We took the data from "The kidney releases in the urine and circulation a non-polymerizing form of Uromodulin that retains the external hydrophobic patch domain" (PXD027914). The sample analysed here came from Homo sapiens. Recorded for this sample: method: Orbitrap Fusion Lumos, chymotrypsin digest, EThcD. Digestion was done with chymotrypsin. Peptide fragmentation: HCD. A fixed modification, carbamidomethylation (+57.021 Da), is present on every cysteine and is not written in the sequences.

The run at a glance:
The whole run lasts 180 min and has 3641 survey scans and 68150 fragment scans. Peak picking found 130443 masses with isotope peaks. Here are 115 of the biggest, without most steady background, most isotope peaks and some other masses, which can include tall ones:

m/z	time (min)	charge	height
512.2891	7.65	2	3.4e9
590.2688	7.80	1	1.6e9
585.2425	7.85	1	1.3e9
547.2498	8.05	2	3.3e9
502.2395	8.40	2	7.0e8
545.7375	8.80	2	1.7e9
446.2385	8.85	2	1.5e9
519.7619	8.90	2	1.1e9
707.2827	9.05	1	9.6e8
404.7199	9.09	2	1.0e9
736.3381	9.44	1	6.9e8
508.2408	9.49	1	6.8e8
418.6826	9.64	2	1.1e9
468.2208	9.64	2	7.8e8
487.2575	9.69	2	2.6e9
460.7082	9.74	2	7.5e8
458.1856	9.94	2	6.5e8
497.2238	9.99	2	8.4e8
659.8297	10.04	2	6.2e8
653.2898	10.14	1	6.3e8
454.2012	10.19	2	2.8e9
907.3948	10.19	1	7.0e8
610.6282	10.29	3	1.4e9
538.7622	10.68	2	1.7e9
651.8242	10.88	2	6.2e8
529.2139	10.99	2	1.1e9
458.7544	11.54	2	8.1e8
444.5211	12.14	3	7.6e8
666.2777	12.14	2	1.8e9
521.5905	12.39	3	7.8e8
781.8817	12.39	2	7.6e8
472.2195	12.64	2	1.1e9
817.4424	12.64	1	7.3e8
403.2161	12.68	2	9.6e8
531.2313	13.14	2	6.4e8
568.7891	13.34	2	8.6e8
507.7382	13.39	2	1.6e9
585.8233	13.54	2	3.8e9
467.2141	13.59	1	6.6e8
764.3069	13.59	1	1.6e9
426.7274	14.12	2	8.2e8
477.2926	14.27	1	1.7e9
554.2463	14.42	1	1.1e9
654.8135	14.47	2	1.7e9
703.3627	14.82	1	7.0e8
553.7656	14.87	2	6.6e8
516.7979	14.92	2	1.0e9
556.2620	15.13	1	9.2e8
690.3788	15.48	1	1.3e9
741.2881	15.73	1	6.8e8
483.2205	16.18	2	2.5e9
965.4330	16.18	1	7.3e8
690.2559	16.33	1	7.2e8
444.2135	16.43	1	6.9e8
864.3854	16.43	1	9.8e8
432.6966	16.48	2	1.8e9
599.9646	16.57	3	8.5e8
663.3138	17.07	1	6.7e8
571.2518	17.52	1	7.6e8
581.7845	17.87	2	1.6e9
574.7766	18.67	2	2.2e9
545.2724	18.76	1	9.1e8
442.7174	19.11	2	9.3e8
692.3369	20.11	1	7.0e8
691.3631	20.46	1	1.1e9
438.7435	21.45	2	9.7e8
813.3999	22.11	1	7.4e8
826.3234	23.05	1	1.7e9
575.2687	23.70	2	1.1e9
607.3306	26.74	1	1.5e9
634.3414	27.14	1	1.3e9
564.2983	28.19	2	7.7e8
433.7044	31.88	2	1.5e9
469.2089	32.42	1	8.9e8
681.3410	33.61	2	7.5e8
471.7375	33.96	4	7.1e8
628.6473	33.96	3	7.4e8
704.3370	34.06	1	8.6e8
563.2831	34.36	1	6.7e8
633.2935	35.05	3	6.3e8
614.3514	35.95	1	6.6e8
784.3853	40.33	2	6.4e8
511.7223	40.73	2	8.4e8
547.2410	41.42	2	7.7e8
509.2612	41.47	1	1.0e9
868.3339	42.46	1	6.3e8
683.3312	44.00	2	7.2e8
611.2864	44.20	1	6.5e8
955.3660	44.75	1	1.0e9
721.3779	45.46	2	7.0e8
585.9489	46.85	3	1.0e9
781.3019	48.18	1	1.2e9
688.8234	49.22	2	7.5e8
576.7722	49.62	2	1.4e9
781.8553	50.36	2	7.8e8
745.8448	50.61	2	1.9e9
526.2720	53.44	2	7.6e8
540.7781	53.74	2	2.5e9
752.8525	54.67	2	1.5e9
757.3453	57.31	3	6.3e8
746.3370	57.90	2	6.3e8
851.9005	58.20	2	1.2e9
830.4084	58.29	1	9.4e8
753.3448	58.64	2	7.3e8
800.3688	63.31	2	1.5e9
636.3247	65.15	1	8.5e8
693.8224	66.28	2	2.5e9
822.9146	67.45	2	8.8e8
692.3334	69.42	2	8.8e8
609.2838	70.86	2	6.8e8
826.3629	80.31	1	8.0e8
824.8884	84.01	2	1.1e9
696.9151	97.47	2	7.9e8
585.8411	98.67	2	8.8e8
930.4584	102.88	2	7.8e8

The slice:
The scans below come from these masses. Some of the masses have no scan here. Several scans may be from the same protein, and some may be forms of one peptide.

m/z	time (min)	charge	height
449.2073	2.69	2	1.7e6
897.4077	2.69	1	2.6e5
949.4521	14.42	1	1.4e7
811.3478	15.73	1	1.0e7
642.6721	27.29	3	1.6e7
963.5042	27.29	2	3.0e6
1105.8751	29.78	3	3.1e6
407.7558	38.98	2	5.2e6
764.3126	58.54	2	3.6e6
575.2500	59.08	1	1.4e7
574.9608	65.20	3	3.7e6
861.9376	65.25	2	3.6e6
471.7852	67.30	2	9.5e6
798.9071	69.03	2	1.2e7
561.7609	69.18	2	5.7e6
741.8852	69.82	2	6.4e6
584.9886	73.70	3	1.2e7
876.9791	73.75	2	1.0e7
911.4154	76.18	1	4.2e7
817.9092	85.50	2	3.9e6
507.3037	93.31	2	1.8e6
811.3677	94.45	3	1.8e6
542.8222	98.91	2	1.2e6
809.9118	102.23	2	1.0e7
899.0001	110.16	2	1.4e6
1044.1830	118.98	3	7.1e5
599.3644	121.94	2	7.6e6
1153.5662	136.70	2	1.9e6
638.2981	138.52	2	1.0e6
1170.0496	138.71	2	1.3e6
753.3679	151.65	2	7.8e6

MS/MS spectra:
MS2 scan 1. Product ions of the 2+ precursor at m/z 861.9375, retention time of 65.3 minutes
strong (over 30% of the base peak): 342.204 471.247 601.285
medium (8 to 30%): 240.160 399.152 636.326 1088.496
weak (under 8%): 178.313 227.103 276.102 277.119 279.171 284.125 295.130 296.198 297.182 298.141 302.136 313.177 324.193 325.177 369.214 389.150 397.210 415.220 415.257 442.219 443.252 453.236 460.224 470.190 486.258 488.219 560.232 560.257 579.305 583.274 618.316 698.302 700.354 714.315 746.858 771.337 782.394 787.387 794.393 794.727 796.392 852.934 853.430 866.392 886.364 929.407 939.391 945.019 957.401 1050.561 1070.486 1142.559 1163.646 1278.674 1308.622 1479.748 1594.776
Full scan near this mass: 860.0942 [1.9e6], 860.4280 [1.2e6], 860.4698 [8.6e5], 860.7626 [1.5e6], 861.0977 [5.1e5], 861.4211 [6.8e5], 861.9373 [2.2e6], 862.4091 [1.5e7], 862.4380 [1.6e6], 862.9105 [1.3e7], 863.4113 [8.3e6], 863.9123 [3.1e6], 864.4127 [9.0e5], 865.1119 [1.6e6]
Proposed peptide: KN(deam)NSDISSTRGFPSVL
ID confidence: probable
From: Immunoglobulin heavy constant mu (IGHM, P01871)
Assigned peaks: y4 (415.257) | y10 (1050.561) | y11 (1163.646) | y12 (1278.674) | y14 (1479.748) | y15 (1594.776) | b5 (560.232) | b12 (1308.622) | b14 2+ (746.858) | b15 2+ (796.392) | b2-NH3 (227.103) | b15-H2O 2+ (787.387) | precursor-H2O 2+ (852.934) | precursor-NH3 2+ (853.430)

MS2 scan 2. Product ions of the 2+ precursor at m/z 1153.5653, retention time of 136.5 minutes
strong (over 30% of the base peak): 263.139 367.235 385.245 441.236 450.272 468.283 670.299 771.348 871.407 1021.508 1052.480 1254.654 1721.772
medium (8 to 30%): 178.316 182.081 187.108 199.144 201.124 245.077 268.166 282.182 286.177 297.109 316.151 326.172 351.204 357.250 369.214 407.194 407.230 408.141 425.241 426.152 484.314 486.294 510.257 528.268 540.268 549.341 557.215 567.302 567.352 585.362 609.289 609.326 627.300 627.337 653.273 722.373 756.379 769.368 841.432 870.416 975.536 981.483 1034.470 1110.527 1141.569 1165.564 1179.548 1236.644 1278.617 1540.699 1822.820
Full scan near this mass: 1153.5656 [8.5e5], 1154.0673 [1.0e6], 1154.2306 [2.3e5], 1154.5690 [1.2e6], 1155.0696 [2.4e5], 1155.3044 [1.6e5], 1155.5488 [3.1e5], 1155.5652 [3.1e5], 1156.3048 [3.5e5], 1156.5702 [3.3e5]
Proposed peptide: VVSVVTPGCNQLPTLESVEN(deam)Y
ID confidence: secure
From: Beta-hexosaminidase subunit alpha (HEXA, P06865)
Assigned peaks: y1 (182.081) | y2 (297.109) | y3 (426.152) | y9 (1052.480) | y10 (1165.564) | y15 (1721.772) | y16 (1822.820) | b2 (199.144) | b3 (286.177) | b4 (385.245) | b5 (484.314) | b6 (585.362) | b11 (1141.569) | b12 (1254.654) | y3-H2O (408.141) | y9-H2O (1034.470) | b3-H2O (268.166) | b4-H2O (367.235) | b6-H2O (567.352) | b12-H2O (1236.644) | a4 (357.250) | int ESV (316.151) | int PTLE (441.236) | int PTLES (528.268) | int PGCNQ (557.215) | int PTLESV (627.337) | int PGCNQL (670.299)

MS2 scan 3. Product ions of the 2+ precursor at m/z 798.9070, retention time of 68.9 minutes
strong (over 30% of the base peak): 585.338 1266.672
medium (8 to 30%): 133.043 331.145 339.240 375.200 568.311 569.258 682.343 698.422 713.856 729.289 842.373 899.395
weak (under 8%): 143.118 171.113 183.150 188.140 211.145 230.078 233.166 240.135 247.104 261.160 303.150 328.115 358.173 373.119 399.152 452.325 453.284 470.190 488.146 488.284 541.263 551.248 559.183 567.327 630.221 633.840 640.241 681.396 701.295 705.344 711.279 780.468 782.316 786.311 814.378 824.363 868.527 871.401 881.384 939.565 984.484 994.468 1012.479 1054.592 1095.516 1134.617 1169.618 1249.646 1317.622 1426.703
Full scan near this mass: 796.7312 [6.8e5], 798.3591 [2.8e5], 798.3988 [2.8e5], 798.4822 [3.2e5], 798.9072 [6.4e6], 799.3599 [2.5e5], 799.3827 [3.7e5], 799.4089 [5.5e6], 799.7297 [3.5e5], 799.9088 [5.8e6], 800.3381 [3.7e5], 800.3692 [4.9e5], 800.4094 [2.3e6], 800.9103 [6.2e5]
Proposed peptide: GICPDDAAVIPIKNN
ID confidence: secure
From: Prolactin-inducible protein (PIP, P12273)
Assigned peaks: y2 (247.104) | y3 (375.200) | y4 (488.284) | y5 (585.338) | y6 (698.422) | y8 (868.527) | y9 (939.565) | y10 (1054.592) | y11 (1169.618) | y12 (1266.672) | y12 2+ (633.840) | y13 (1426.703) | y13 2+ (713.856) | b2 (171.113) | b3 (331.145) | b7 (729.289) | b9 (899.395) | b10 (1012.479) | y2-NH3 (230.078) | y3-NH3 (358.173) | y5-NH3 (568.311) | y6-NH3 (681.396) | y7-NH3 (780.468) | y12-NH3 (1249.646) | y13-NH3 2+ (705.344) | b6-H2O (640.241) | b7-H2O (711.279) | b8-H2O (782.316) | b9-H2O (881.384) | b10-H2O (994.468) | a2 (143.118) | a3 (303.150) | a7 (701.295) | a9 (871.401) | a10 (984.484) | int IP-CO (183.150) | int IP (211.145) | int PDD (328.115) | int PIK (339.240) | int CPD (373.119) | int PDDA (399.152) | int IPIK (452.325) | int PIKN (453.284) | int PDDAA (470.190) | int CPDD (488.146) | int PDDAAV (569.258) | C(cam) immonium (133.043)

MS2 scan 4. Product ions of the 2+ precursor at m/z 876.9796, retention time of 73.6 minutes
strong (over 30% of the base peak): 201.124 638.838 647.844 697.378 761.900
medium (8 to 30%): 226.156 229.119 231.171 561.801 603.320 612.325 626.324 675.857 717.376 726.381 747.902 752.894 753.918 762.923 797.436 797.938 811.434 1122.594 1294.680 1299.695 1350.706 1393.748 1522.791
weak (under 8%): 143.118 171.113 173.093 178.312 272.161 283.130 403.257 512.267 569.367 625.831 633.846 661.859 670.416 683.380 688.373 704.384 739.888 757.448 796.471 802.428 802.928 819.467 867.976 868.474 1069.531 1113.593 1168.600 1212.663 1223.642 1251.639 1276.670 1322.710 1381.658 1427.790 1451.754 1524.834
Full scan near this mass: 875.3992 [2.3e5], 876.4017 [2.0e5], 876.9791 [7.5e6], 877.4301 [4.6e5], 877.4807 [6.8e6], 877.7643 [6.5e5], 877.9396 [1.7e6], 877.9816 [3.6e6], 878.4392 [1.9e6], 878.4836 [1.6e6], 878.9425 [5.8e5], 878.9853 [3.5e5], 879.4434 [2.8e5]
Proposed peptide: DIPKSVRPNDEVTAVL
ID confidence: secure
From: Prolactin-inducible protein (PIP, P12273)
Assigned peaks: y2 (231.171) | y4 (403.257) | y10 (1113.593) | y11 (1212.663) | y12 (1299.695) | y13 (1427.790) | y14 (1524.834) | y14 2+ (762.923) | y15 2+ (819.467) | b2 (229.119) | b7 (796.471) | b10 (1122.594) | b10 2+ (561.801) | b11 (1251.639) | b11 2+ (626.324) | b12 (1350.706) | b12 2+ (675.857) | b13 (1451.754) | b13 2+ (726.381) | b14 (1522.791) | b14 2+ (761.900) | b15 2+ (811.434) | y14-H2O 2+ (753.918) | b13-H2O 2+ (717.376) | b14-H2O 2+ (752.894) | b15-H2O 2+ (802.428) | b15-NH3 2+ (802.928) | a2 (201.124) | a11 (1223.642) | a12 (1322.710) | precursor-H2O 2+ (867.976) | precursor-NH3 2+ (868.474) | int AV-CO (143.118) | int AV (171.113) | int TA (173.093) | int PK (226.156) | int VTA (272.161)

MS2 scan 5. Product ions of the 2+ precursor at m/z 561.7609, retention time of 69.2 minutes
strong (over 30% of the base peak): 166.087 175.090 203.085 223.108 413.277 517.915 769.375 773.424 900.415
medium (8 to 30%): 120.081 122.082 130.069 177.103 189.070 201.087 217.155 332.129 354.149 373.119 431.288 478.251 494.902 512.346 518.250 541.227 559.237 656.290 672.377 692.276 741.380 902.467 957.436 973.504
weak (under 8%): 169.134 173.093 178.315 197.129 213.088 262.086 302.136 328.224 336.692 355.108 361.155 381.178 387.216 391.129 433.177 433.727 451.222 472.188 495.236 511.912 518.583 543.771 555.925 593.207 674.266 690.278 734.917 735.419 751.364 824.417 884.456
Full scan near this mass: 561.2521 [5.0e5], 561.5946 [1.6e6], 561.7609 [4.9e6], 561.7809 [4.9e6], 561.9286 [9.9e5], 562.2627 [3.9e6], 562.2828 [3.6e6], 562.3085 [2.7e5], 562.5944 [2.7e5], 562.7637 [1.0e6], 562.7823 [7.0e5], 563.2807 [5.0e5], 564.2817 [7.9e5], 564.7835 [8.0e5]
Proposed peptide: KADEDPIMGF
ID confidence: secure
From: Nuclear transport factor 2 (NUTF2, P61970)
Assigned peaks: y1 (166.087) | y2 (223.108) | y3 (354.149) | b5 (559.237) | b6 (656.290) | b7 (769.375) | b8 (900.415) | b9 (957.436) | b5-H2O (541.227) | b7-H2O (751.364) | a7 (741.380) | F immonium (120.081)

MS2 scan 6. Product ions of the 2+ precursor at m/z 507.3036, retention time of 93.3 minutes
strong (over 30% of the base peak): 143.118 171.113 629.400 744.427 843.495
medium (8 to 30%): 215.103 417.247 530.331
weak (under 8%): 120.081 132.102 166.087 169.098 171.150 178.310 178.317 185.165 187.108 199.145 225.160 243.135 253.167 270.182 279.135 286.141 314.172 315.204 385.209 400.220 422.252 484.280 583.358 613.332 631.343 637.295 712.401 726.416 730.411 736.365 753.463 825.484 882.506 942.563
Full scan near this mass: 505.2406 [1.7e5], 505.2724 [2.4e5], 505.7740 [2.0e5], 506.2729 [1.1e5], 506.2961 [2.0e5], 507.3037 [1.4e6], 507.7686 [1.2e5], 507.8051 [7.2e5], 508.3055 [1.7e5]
Proposed peptide: AVVDVIREL
ID confidence: secure
From: Prolactin-inducible protein (PIP, P12273)
Assigned peaks: y1 (132.102) | y3 (417.247) | y4 (530.331) | y5 (629.400) | y5 2+ (315.204) | y6 (744.427) | y7 (843.495) | y7 2+ (422.252) | y8 (942.563) | b2 (171.113) | b3 (270.182) | b4 (385.209) | b5 (484.280) | b7 (753.463) | b8 (882.506) | y2-H2O (243.135) | y3-NH3 (400.220) | y6-H2O (726.416) | y7-H2O (825.484) | a2 (143.118) | int VV-CO (171.150) | int VD-CO (187.108) | int VV (199.145) | int VD (215.103) | int VVD (314.172)

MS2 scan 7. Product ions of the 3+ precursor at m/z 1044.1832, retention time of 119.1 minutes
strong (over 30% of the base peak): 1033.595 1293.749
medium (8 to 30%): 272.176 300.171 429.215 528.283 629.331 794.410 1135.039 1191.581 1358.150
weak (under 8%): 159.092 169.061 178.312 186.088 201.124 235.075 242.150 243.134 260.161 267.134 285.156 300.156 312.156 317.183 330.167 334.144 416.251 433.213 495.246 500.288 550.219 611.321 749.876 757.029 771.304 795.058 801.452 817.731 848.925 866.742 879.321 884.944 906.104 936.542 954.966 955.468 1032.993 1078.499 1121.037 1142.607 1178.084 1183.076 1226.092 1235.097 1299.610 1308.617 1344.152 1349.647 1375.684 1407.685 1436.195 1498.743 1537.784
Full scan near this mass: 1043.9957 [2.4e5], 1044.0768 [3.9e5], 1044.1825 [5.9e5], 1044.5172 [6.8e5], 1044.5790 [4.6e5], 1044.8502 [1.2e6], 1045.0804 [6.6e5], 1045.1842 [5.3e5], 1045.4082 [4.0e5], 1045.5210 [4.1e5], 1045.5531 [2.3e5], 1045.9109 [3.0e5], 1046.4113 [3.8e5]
Proposed peptide: (pyro)-QKIQHSITAQDHQPTPDSCIISM(ox)VVGQL
ID confidence: probable
From: Nuclear transport factor 2 (NUTF2, P61970)
Assigned peaks: y2 (260.161) | y3 (317.183) | y4 (416.251) | b13 (1498.743) | b13 2+ (749.876) | b15 2+ (848.925) | b17 2+ (954.966) | b19 2+ (1078.499) | b20 2+ (1135.039) | b21 2+ (1191.581) | b22 2+ (1235.097) | b23 2+ (1308.617) | b24 2+ (1358.150) | b25 2+ (1407.685) | b26 2+ (1436.195) | y2-H2O (242.150) | y2-NH3 (243.134) | y3-NH3 (300.156) | b21-NH3 2+ (1183.076) | b22-H2O 2+ (1226.092) | b23-H2O 2+ (1299.610) | b24-NH3 2+ (1349.647) | int VGQ (285.156) | int SM(ox)V (334.144) | int SM(ox)VV (433.213) | b17 2+ isotope (955.468)

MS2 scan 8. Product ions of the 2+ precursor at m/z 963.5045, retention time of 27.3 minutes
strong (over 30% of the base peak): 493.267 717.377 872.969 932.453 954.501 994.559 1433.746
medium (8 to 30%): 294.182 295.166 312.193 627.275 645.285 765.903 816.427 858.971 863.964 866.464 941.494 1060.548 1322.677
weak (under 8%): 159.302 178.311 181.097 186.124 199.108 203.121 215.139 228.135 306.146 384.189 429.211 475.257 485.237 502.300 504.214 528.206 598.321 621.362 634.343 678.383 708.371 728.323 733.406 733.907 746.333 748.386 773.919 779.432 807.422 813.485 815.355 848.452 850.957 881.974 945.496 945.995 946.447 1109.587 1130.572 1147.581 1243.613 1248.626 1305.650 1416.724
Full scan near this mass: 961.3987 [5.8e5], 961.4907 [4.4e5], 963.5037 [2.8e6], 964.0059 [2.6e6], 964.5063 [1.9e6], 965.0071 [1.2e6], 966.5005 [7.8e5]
Proposed peptide: MVTERTVDKSTGKPTLY
ID confidence: secure
Assigned peaks: y2 (295.166) | y4 (493.267) | y5 (621.362) | y6 (678.383) | y7 (779.432) | y8 (866.464) | y9 (994.559) | y10 (1109.587) | y13 2+ (733.406) | y15 2+ (848.452) | b8 (932.453) | b9 (1060.548) | b10 (1147.581) | b11 (1248.626) | b12 (1305.650) | b13 (1433.746) | b13 2+ (717.377) | b14 2+ (765.903) | b15 2+ (816.427) | b16 2+ (872.969) | y4-H2O (475.257) | b13-NH3 (1416.724) | b13-H2O 2+ (708.371) | b15-H2O 2+ (807.422) | b16-H2O 2+ (863.964) | a2 (203.121) | precursor-H2O 2+ (954.501) | int PT-H2O (181.097) | int GK (186.124) | int PT (199.108) | int TL (215.139) | int PTL-H2O (294.182) | int PTL (312.193) | y13 2+ isotope (733.907)

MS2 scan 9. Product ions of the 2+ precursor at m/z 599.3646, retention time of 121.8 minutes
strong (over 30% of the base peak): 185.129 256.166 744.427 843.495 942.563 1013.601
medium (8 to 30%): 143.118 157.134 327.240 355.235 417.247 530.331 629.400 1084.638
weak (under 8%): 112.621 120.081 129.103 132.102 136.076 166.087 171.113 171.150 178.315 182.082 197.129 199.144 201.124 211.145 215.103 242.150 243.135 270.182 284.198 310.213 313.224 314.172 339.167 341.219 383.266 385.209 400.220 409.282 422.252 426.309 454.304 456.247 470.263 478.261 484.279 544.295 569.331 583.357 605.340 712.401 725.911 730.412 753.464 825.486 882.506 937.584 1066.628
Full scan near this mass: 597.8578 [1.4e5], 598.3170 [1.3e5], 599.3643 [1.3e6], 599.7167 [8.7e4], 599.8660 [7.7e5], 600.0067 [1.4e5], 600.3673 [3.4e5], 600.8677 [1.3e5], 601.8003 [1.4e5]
Compared with scan 6, the neutral mass is about 184.12 Da heavier. The peaks in common include that scan's y1, y3, y4, y5, y6, y7, y7 2+ and y8. Moved by the same mass: scan 6's b2 to 355.235 (b4 here), b3 to 454.304 (b5 here), b4 to 569.331 (b6 here), b7 to 937.584 (b9 here), b8 to 1066.628 (b10 here).
Proposed peptide: IAAVVDVIREL
ID confidence: secure
From: Prolactin-inducible protein (PIP, P12273)
Assigned peaks: y1 (132.102) | y3 (417.247) | y4 (530.331) | y5 (629.400) | y6 (744.427) | y7 (843.495) | y7 2+ (422.252) | y8 (942.563) | y9 (1013.601) | y10 (1084.638) | b2 (185.129) | b3 (256.166) | b4 (355.235) | b5 (454.304) | b6 (569.331) | b9 (937.584) | b10 (1066.628) | y2-H2O (243.135) | y3-NH3 (400.220) | y7-H2O (825.486) | a2 (157.134) | a4 (327.240) | a5 (426.309) | int AV-CO (143.118) | int AV (171.113) | int VV-CO (171.150) | int VV (199.144) | int VD (215.103) | int AAV (242.150) | int AVV (270.182) | int VVD (314.172) | int AAVV (341.219) | int AVVD (385.209)

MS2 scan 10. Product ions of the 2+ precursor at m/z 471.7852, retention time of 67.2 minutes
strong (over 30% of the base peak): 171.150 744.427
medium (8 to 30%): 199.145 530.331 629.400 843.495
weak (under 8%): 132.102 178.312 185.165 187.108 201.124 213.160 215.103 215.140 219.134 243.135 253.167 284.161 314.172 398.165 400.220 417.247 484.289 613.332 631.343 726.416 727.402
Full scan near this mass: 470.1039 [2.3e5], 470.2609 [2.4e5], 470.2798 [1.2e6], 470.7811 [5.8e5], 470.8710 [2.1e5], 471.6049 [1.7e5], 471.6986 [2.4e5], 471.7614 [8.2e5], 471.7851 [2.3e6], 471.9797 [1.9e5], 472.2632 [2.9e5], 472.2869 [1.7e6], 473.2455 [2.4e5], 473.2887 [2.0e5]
Compared with scan 6, this peptide measures about 71.04 Da lighter. Recurring here: that scan's y1, y3, y4, y5, y6 and y7. Shifted by that mass: that scan's b3 to 199.145 (b2 here), b4 to 314.172 (b3 here).
Proposed peptide: VVDVIREL
ID confidence: secure
From: Prolactin-inducible protein (PIP, P12273)
Assigned peaks: y1 (132.102) | y3 (417.247) | y4 (530.331) | y5 (629.400) | y6 (744.427) | y7 (843.495) | b2 (199.145) | b3 (314.172) | y2-H2O (243.135) | y3-NH3 (400.220) | y6-H2O (726.416) | y6-NH3 (727.402) | a2 (171.150) | int VI-CO (185.165) | int VD-CO (187.108) | int VI (213.160) | int VD (215.103) | int DVIR (484.289)

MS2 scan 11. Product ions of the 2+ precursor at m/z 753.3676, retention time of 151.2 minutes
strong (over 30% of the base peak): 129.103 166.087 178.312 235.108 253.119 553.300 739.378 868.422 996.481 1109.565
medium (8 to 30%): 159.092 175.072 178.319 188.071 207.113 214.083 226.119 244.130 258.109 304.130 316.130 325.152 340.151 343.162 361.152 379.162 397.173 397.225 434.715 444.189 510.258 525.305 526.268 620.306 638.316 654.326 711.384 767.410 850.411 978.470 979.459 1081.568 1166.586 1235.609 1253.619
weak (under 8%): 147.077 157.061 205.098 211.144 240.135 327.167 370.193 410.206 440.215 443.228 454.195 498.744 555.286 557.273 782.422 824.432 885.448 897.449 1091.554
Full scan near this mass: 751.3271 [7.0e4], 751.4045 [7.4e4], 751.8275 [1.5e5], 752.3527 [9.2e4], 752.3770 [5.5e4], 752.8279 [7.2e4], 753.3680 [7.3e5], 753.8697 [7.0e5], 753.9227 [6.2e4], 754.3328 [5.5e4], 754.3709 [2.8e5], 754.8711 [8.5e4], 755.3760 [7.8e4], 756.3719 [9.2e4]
Proposed peptide: (ac)-GDKPIWEQIGSSF
ID confidence: secure
From: Nuclear transport factor 2 (NUTF2, P61970)
Assigned peaks: y1 (166.087) | y2 (253.119) | y3 (340.151) | y4 (397.173) | y5 (510.258) | y6 (638.316) | b3 (343.162) | b4 (440.215) | b5 (553.300) | b6 (739.378) | b6 2+ (370.193) | b7 (868.422) | b7 2+ (434.715) | b8 (996.481) | b8 2+ (498.744) | b9 (1109.565) | b9 2+ (555.286) | b10 (1166.586) | b11 (1253.619) | y2-H2O (235.108) | y4-H2O (379.162) | y6-H2O (620.306) | b3-H2O (325.152) | b7-H2O (850.411) | b8-H2O (978.470) | b8-NH3 (979.459) | b9-H2O (1091.554) | b11-H2O (1235.609) | a5 (525.305) | a6 (711.384) | a9 (1081.568) | int SS-CO (147.077) | int SS-H2O (157.061) | int SS (175.072) | int PI (211.144) | int DK (244.130) | int EQ (258.109) | int WE (316.130) | int PIW (397.225) | int WEQ (444.189) | int PIWE (526.268) | int IWEQ (557.273) | int PIWEQ (654.326) | int PIWEQI (767.410) | W immonium (159.092)

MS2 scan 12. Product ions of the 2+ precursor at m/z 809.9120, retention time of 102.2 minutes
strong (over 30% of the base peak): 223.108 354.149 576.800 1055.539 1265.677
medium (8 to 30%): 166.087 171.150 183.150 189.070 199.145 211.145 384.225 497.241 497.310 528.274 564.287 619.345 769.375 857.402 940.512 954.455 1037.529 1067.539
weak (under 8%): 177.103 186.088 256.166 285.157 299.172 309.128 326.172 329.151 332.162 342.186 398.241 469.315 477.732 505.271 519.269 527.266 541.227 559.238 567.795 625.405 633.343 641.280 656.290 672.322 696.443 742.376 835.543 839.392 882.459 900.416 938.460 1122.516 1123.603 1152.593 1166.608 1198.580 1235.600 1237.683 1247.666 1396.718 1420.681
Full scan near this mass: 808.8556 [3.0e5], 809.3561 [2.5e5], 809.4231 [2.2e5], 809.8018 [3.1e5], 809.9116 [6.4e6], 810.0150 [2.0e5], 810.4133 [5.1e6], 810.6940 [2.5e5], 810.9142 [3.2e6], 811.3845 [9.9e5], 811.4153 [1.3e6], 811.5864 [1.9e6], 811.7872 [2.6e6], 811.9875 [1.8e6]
Compared with scan 5, this peptide measures about 496.30 Da heavier. Shared peaks include scan 5's y1, y2 and y3. Shifted by that mass: scan 5's b5 to 1055.539 (b10 here), b6 to 1152.593 (b11 here), b7 to 1265.677 (b12 here), b8 to 1396.718 (b13 here).
Proposed peptide: VVGQLKADEDPIMGF
ID confidence: secure
From: Nuclear transport factor 2 (NUTF2, P61970)
Assigned peaks: y1 (166.087) | y2 (223.108) | y3 (354.149) | y5 (564.287) | y10 (1122.516) | y11 (1235.600) | y13 (1420.681) | b2 (199.145) | b3 (256.166) | b4 (384.225) | b5 (497.310) | b6 (625.405) | b7 (696.443) | b9 (940.512) | b10 (1055.539) | b10 2+ (528.274) | b11 (1152.593) | b11 2+ (576.800) | b12 (1265.677) | b12 2+ (633.343) | b13 (1396.718) | b10-H2O (1037.529) | b10-H2O 2+ (519.269) | b11-H2O 2+ (567.795) | b12-H2O (1247.666) | a2 (171.150) | a5 (469.315) | a12 (1237.683) | int PI-CO (183.150) | int GQ (186.088) | int MG (189.070) | int PI (211.145) | int VGQ (285.157) | int GQL (299.172) | int DPI (326.172) | int PIM (342.186) | int VGQL (398.241)

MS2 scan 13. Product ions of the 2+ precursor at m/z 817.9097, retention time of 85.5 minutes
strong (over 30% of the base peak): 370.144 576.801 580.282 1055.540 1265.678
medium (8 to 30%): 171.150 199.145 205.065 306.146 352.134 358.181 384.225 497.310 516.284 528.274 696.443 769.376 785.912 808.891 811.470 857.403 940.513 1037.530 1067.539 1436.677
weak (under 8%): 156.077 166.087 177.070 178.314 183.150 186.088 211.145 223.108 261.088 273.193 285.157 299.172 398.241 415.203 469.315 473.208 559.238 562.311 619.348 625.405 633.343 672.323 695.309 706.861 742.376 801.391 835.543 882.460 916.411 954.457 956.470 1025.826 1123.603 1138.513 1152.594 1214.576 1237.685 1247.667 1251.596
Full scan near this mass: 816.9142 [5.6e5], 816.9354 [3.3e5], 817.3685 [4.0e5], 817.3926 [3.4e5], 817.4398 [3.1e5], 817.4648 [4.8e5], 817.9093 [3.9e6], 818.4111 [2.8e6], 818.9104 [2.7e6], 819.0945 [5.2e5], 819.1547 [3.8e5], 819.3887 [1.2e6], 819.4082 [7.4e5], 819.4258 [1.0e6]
Relative to scan 12, the neutral mass is about 16.00 Da heavier. The peaks in common include that scan's b10, b10 2+, b11, b11 2+, b12, b12 2+, y1 and y2. Moved by the same mass: scan 12's y3 to 370.144, y5 to 580.282, y10 to 1138.513, y11 to 1251.596, y13 to 1436.677.
Proposed peptide: VVGQLKADEDPIM(ox)GF
ID confidence: secure
From: Nuclear transport factor 2 (NUTF2, P61970)
Assigned peaks: y1 (166.087) | y2 (223.108) | y3 (370.144) | y5 (580.282) | y6 (695.309) | y10 (1138.513) | y11 (1251.596) | y13 (1436.677) | b2 (199.145) | b4 (384.225) | b5 (497.310) | b6 (625.405) | b7 (696.443) | b8 (811.470) | b9 (940.513) | b10 (1055.540) | b10 2+ (528.274) | b11 (1152.594) | b11 2+ (576.801) | b12 (1265.678) | b12 2+ (633.343) | b13 2+ (706.861) | y3-CH4SO (306.146) | y3-H2O (352.134) | y5-CH4SO (516.284) | b10-H2O (1037.530) | b12-H2O (1247.667) | a2 (171.150) | a5 (469.315) | a12 (1237.685) | precursor-CH4SO 2+ (785.912) | int M(ox)G-CO (177.070) | int PI-CO (183.150) | int GQ (186.088) | int M(ox)G (205.065) | int PI (211.145) | int VGQ (285.157) | int GQL (299.172) | int PIM(ox) (358.181) | int VGQL (398.241) | int PIM(ox)G (415.203) | int DPIM(ox) (473.208)

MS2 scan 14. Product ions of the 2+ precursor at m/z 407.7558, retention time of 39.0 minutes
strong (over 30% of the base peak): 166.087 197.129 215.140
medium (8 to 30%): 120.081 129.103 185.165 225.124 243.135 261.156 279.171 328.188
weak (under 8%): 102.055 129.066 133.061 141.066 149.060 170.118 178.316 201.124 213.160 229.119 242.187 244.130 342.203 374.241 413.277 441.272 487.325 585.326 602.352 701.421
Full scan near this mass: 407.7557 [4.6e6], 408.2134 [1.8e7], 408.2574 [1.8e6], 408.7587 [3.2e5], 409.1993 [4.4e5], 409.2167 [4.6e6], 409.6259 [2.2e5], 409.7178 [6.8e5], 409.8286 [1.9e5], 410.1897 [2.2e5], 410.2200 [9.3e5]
Proposed peptide: IVDLLKN
ID confidence: probable
Assigned peaks: y1 (133.061) | y2 (261.156) | y3 (374.241) | y4 (487.325) | y5 (602.352) | y6 (701.421) | b2 (213.160) | b3 (328.188) | b4 (441.272) | y2-NH3 (244.130) | y5-NH3 (585.326) | a2 (185.165) | a4 (413.277)

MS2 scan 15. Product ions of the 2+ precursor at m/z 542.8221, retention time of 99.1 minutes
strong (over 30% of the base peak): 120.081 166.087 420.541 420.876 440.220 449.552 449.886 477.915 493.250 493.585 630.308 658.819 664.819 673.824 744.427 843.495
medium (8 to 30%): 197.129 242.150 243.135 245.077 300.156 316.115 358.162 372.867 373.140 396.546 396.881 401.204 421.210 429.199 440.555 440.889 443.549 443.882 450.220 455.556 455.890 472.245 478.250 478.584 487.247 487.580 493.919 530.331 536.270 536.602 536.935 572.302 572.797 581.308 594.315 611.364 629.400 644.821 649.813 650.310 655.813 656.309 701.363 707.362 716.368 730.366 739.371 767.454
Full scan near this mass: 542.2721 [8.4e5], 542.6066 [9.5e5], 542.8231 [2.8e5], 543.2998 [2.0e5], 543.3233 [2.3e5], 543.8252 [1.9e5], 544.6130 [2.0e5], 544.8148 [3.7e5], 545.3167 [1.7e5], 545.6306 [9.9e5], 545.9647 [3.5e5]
Compared with scan 6, the neutral mass is about 71.04 Da heavier. Shared peaks include scan 6's y4, y5, y6 and y7. Shifted by that mass: that scan's b2 to 242.150 (b3 here).
Proposed peptide: AAVVDVIREL
ID confidence: probable
From: Prolactin-inducible protein (PIP, P12273)
Assigned peaks: y4 (530.331) | y5 (629.400) | y6 (744.427) | y7 (843.495) | b3 (242.150) | y2-H2O (243.135)

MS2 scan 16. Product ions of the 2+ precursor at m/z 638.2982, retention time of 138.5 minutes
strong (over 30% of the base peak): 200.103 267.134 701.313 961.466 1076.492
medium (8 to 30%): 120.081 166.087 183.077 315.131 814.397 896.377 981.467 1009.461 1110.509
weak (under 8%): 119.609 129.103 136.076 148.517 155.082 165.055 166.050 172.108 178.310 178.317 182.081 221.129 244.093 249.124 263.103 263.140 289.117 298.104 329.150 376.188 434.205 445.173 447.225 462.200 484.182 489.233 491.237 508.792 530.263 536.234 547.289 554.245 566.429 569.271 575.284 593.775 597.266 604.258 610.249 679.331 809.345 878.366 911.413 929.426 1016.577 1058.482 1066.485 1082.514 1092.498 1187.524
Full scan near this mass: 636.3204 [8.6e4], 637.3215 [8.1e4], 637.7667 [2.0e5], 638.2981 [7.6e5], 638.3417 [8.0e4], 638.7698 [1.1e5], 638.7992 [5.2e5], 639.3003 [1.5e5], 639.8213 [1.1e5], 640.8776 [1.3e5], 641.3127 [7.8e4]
Proposed peptide: AQDFLPDSITF plus a sodium ion in place of a proton (+21.982 Da), site not determined
ID confidence: probable
From: Immunoglobulin heavy constant mu (IGHM, P01871) (or a close relative)
Assigned peaks: y1 (166.087) | y2 (267.134) | y5 (604.258) | y6 (701.313) | y7 (814.397) | y8 (961.466) | y9 (1076.492) | b2 (200.103) | b3 (315.131) | b4 (462.200) | b5 (575.284) | b7 (809.345) | b8 (896.377) | b9 (1009.461) | b10 (1110.509) | y2-H2O (249.124) | y9-H2O (1058.482) | y10-NH3 (1187.524) | b2-NH3 (183.077) | b3-NH3 (298.104) | b4-NH3 (445.173) | b8-H2O (878.366) | b10-H2O (1092.498) | a2 (172.108) | a4 (434.205) | a5 (547.289) | a9 (981.467) | a10 (1082.514) | int QD (244.093) | int DF (263.103) | int DFL (376.188) | int PD(na)SIT (536.234) | F immonium (120.081)

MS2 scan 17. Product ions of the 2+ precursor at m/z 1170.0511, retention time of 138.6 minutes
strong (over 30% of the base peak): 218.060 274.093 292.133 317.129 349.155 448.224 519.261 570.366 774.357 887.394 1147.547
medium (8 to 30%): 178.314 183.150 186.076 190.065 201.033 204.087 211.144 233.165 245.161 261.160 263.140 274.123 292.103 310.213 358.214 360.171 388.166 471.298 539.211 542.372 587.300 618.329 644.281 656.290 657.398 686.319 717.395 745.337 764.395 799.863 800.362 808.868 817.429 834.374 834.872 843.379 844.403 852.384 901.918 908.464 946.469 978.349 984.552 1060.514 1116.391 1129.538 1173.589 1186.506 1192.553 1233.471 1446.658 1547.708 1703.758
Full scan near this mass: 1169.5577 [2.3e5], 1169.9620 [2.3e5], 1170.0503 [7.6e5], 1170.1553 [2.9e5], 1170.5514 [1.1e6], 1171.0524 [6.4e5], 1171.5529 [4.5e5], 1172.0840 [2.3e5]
Proposed peptide: LFPLVSCENSPSDTSSVAVGCL
ID confidence: secure
From: Immunoglobulin heavy constant mu (IGHM, P01871)
Assigned peaks: y2 (292.133) | y3 (349.155) | y4 (448.224) | y5 (519.261) | y6 (618.329) | y12 (1192.553) | b2 (261.160) | b3 (358.214) | b4 (471.298) | b5 (570.366) | b6 (657.398) | b7 (817.429) | b8 (946.469) | b9 (1060.514) | b10 (1147.547) | b13 (1446.658) | b14 (1547.708) | y2-H2O (274.123) | b10-H2O (1129.538) | b16-H2O (1703.758) | a2 (233.165) | a5 (542.372) | int PL-CO (183.150) | int GC-CO (190.065) | int PL (211.144) | int GC (218.060) | int PLV (310.213) | int VGC (317.129) | int AVGC (388.166) | int PLVSCE (686.319)

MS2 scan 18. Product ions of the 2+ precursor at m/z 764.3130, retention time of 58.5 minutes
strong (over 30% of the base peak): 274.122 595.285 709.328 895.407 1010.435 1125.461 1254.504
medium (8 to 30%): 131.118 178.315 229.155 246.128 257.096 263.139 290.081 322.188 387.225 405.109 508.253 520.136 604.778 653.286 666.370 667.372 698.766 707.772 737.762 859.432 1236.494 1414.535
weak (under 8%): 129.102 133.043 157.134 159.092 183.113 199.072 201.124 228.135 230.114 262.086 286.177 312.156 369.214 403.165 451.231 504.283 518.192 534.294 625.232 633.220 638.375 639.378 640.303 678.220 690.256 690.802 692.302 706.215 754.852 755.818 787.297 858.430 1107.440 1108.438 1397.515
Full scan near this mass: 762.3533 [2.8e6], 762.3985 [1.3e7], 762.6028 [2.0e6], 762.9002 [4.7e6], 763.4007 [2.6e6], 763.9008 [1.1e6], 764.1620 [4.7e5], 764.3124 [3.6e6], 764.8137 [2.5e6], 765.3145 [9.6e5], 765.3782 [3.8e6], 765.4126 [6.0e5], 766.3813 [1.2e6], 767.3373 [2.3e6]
Proposed peptide: ICEDDWNSGERF
ID confidence: secure
From: Immunoglobulin heavy constant mu (IGHM, P01871)
Assigned peaks: y2 (322.188) | y3 (451.231) | y4 (508.253) | y5 (595.285) | y6 (709.328) | y7 (895.407) | y8 (1010.435) | y9 (1125.461) | y10 (1254.504) | y11 (1414.535) | y11 2+ (707.772) | b2 (274.122) | b3 (403.165) | b4 (518.192) | b5 (633.220) | y6-NH3 (692.302) | y9-NH3 (1108.438) | y10-H2O (1236.494) | y11-NH3 (1397.515) | y11-H2O 2+ (698.766) | a2 (246.128) | int CE-CO (262.086) | int CE (290.081) | int CED (405.109) | int CEDD (520.136) | C(cam) immonium (133.043) | W immonium (159.092)

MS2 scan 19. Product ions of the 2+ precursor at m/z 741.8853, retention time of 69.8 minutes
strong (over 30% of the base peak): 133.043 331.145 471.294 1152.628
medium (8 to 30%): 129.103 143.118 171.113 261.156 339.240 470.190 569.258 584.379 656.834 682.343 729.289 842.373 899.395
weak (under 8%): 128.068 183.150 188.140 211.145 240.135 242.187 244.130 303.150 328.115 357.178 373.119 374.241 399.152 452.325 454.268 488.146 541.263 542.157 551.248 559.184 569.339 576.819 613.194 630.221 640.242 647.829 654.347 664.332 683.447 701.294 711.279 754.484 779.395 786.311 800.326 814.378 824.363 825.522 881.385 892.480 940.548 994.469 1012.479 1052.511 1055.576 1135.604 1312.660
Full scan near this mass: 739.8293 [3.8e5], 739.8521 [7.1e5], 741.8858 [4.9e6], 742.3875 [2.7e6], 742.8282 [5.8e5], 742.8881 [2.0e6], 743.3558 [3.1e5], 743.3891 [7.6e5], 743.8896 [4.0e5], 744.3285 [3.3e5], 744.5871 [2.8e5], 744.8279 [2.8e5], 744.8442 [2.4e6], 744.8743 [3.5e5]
Relative to scan 3, the neutral mass is about 114.04 Da lighter. Shared peaks include scan 3's b2, b3, b7, b9 and b10. Moved by the same mass: scan 3's y3 to 261.156 (y2 here), y4 to 374.241 (y3 here), y5 to 471.294 (y4 here), y6 to 584.379 (y5 here), y8 to 754.484 (y7 here).
Proposed peptide: GICPDDAAVIPIKN
ID confidence: secure
From: Prolactin-inducible protein (PIP, P12273)
Assigned peaks: y2 (261.156) | y3 (374.241) | y4 (471.294) | y5 (584.379) | y6 (683.447) | y7 (754.484) | y8 (825.522) | y9 (940.548) | y10 (1055.576) | y11 (1152.628) | y11 2+ (576.819) | y12 (1312.660) | y12 2+ (656.834) | b2 (171.113) | b3 (331.145) | b7 (729.289) | b8 (800.326) | b9 (899.395) | b10 (1012.479) | y2-NH3 (244.130) | y4-NH3 (454.268) | y11-NH3 (1135.604) | y12-H2O 2+ (647.829) | b6-H2O (640.242) | b7-H2O (711.279) | b9-H2O (881.385) | b10-H2O (994.469) | a2 (143.118) | a3 (303.150) | a7 (701.294) | int IP-CO (183.150) | int IP (211.145) | int IK (242.187) | int PDD (328.115) | int PIK (339.240) | int DAAV (357.178) | int CPD (373.119) | int PDDA (399.152) | int IPIK (452.325) | int PDDAA (470.190) | int CPDD (488.146) | int PDDAAV (569.258) | C(cam) immonium (133.043)

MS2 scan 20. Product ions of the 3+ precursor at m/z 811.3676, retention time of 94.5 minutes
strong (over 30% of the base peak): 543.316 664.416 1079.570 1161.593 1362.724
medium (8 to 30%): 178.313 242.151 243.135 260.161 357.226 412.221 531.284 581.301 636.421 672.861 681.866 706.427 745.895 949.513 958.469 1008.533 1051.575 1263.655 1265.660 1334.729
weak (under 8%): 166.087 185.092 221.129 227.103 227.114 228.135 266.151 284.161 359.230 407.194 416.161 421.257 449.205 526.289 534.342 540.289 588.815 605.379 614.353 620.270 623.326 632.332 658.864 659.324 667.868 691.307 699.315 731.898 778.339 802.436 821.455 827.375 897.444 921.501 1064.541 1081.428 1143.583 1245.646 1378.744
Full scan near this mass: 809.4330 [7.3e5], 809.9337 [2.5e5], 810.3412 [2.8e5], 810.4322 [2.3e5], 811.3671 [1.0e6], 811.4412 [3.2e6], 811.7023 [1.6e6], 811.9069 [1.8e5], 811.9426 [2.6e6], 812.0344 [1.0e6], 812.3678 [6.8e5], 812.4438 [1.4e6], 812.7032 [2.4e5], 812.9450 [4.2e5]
Proposed peptide: TFQQN(deam)ASSM(ox)CVPDQDTAIRVF
ID confidence: favoured
Lower-ranked matches: TFQQ(deam)NASSM(ox)CVPDQDTAIRVF (outside chance); TFQ(deam)QNASSM(ox)CVPDQDTAIRVF (outside chance)
From: Immunoglobulin heavy constant mu (IGHM, P01871) (or a close relative)
Assigned peaks for the leading candidate: y1 (166.087) | y3 (421.257) | y4 (534.342) | y5 (605.379) | y6 (706.427) | y7 (821.455) | y8 (949.513) | y9 (1064.541) | y10 (1161.593) | y10 2+ (581.301) | b5 (620.270) | b6 (691.307) | b7 (778.339) | y10-H2O (1143.583) | a2 (221.129)

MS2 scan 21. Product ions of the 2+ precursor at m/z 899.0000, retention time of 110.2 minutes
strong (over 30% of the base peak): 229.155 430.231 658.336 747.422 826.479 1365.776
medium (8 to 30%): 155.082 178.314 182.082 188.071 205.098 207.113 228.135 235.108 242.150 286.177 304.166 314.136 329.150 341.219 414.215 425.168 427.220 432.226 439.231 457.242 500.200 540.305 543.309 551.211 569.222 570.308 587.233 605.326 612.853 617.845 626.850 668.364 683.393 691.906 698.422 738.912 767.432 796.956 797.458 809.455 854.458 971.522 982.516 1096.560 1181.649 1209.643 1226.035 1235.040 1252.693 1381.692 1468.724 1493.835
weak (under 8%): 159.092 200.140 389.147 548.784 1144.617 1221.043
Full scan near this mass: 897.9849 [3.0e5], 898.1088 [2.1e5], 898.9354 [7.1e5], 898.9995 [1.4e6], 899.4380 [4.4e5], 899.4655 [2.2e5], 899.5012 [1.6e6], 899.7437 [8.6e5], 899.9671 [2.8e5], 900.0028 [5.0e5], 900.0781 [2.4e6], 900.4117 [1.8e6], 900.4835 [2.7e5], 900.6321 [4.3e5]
Proposed peptide: DNKVKIQPDTIIQVW
ID confidence: secure
From: Beta-hexosaminidase subunit alpha (HEXA, P06865)
Assigned peaks: y1 (205.098) | y2 (304.166) | y3 (432.226) | y8 (971.522) | b4 (457.242) | b6 (698.422) | b7 (826.479) | b10 2+ (570.308) | b11 (1252.693) | b11 2+ (626.850) | b12 (1365.776) | b12 2+ (683.393) | b13 (1493.835) | b13 2+ (747.422) | b14 2+ (796.956) | y3-H2O (414.215) | b4-H2O (439.231) | b7-NH3 (809.455) | b11-H2O 2+ (617.845) | b13-NH3 2+ (738.912) | int PDT (314.136) | int IQV (341.219) | int PDTI (427.220) | int PDTII (540.305) | int PDTIIQ (668.364) | W immonium (159.092) | b14 2+ isotope (797.458)
Probable co-eluting peptide: GRVMVDPVQNLGDSFY, 2+, precursor 898.94. Ions: y1 (182.082) | y2 (329.150) | b5 (543.309) | b6 (658.336) | b8 (854.458) | b9 (982.516) | b10 (1096.560) | b11 (1209.643) | b13 (1381.692) | b14 (1468.724)

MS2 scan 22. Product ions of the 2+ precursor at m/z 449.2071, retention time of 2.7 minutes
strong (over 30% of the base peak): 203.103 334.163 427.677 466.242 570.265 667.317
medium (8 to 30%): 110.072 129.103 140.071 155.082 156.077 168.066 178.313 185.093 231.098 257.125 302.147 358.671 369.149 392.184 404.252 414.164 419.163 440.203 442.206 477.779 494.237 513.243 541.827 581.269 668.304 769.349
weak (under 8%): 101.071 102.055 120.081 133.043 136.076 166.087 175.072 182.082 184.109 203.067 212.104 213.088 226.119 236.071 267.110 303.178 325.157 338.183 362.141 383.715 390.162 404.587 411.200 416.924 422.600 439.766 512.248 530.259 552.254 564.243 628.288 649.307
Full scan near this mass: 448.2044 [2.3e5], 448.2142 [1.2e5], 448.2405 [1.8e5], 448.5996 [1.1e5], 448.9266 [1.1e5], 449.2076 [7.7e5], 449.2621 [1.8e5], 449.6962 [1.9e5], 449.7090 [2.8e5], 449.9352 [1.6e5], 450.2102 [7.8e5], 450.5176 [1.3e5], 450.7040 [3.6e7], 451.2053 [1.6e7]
Proposed peptide: QTSDQRY
ID confidence: secure
From: Beta-hexosaminidase subunit alpha (HEXA, P06865)
Assigned peaks: y1 (182.082) | y2 (338.183) | y3 (466.242) | y4 (581.269) | y5 (668.304) | y6 (769.349) | b6 2+ (358.671) | y4-NH3 (564.243) | b2-H2O (212.104) | b2-NH3 (213.088) | b4-H2O (414.164) | a1 (101.071) | precursor-H2O 2+ (440.203) | Y immonium (136.076)
Probable co-eluting peptide: TEPGAGQTH, 2+, precursor 449.21. Ions: y1 (156.077) | b2 (231.098) | y2 (257.125) | y4 (442.206) | y5 (513.243) | y6 (570.265) | y7 (667.317)

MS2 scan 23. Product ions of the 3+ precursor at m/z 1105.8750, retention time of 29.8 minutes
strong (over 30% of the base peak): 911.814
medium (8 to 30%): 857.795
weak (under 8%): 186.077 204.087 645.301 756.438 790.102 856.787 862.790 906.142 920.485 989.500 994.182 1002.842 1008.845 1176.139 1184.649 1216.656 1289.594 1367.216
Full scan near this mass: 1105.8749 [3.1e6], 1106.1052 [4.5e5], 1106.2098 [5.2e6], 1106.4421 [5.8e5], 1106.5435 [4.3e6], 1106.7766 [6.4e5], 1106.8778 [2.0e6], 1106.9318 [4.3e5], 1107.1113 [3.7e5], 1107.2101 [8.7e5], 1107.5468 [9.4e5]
Proposed peptide: unidentified

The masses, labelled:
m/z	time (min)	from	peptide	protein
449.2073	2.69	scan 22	QTSDQRY	HEXA
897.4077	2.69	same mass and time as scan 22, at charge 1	QTSDQRY	HEXA
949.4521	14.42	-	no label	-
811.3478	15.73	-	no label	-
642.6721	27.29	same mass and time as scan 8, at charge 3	MVTERTVDKSTGKPTLY	-
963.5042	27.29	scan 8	MVTERTVDKSTGKPTLY	-
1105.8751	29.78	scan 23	no label	-
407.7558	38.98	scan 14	IVDLLKN	-
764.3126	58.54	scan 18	ICEDDWNSGERF	IGHM
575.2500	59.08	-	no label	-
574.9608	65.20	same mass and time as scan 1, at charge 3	KN(deam)NSDISSTRGFPSVL	IGHM
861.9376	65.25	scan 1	KN(deam)NSDISSTRGFPSVL	IGHM
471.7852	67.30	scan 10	VVDVIREL	PIP
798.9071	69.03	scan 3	GICPDDAAVIPIKNN	PIP
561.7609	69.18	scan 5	KADEDPIMGF	NUTF2
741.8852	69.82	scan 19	GICPDDAAVIPIKN	PIP
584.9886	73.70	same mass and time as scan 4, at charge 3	DIPKSVRPNDEVTAVL	PIP
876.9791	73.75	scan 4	DIPKSVRPNDEVTAVL	PIP
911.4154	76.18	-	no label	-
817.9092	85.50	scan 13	VVGQLKADEDPIM(ox)GF	NUTF2
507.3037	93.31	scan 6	AVVDVIREL	PIP
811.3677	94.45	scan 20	TFQQN(deam)ASSM(ox)CVPDQDTAIRVF (site uncertain)	IGHM (or a close relative)
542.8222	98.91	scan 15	AAVVDVIREL	PIP
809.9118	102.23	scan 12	VVGQLKADEDPIMGF	NUTF2
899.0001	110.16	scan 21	DNKVKIQPDTIIQVW	HEXA
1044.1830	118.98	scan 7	(pyro)-QKIQHSITAQDHQPTPDSCIISM(ox)VVGQL	NUTF2
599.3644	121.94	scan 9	IAAVVDVIREL	PIP
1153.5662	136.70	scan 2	VVSVVTPGCNQLPTLESVEN(deam)Y	HEXA
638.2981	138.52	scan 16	AQDFLPDSITF with a sodium ion in place of a proton (+21.982 Da) (unlocalised)	IGHM (or a close relative)
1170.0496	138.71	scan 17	LFPLVSCENSPSDTSSVAVGCL	IGHM
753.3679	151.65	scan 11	(ac)-GDKPIWEQIGSSF	NUTF2

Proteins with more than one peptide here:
- Scans 1, 16, 17, 18 and 20: 5 peptides of Immunoglobulin heavy constant mu (IGHM, P01871). These scans cover residues 8-40, 45-60, 205-225 and 290-301 of its 474 residues. 2 of the peptides could also come from a close relative.
- Scans 2, 21 and 22: 3 peptides of Beta-hexosaminidase subunit alpha (HEXA, P06865). These scans cover residues 31-37, 96-116 and 378-392 of its 529 residues.
- Scans 3, 4, 6, 9, 10, 15 and 19: 7 peptides of Prolactin-inducible protein (PIP, P12273). These scans cover residues 41-56 and 110-135 of its 146 residues.
- Scans 5, 7, 11, 12 and 13: 4 peptides of Nuclear transport factor 2 (NUTF2, P61970). These scans cover residues 2-14 and 62-99 of its 127 residues.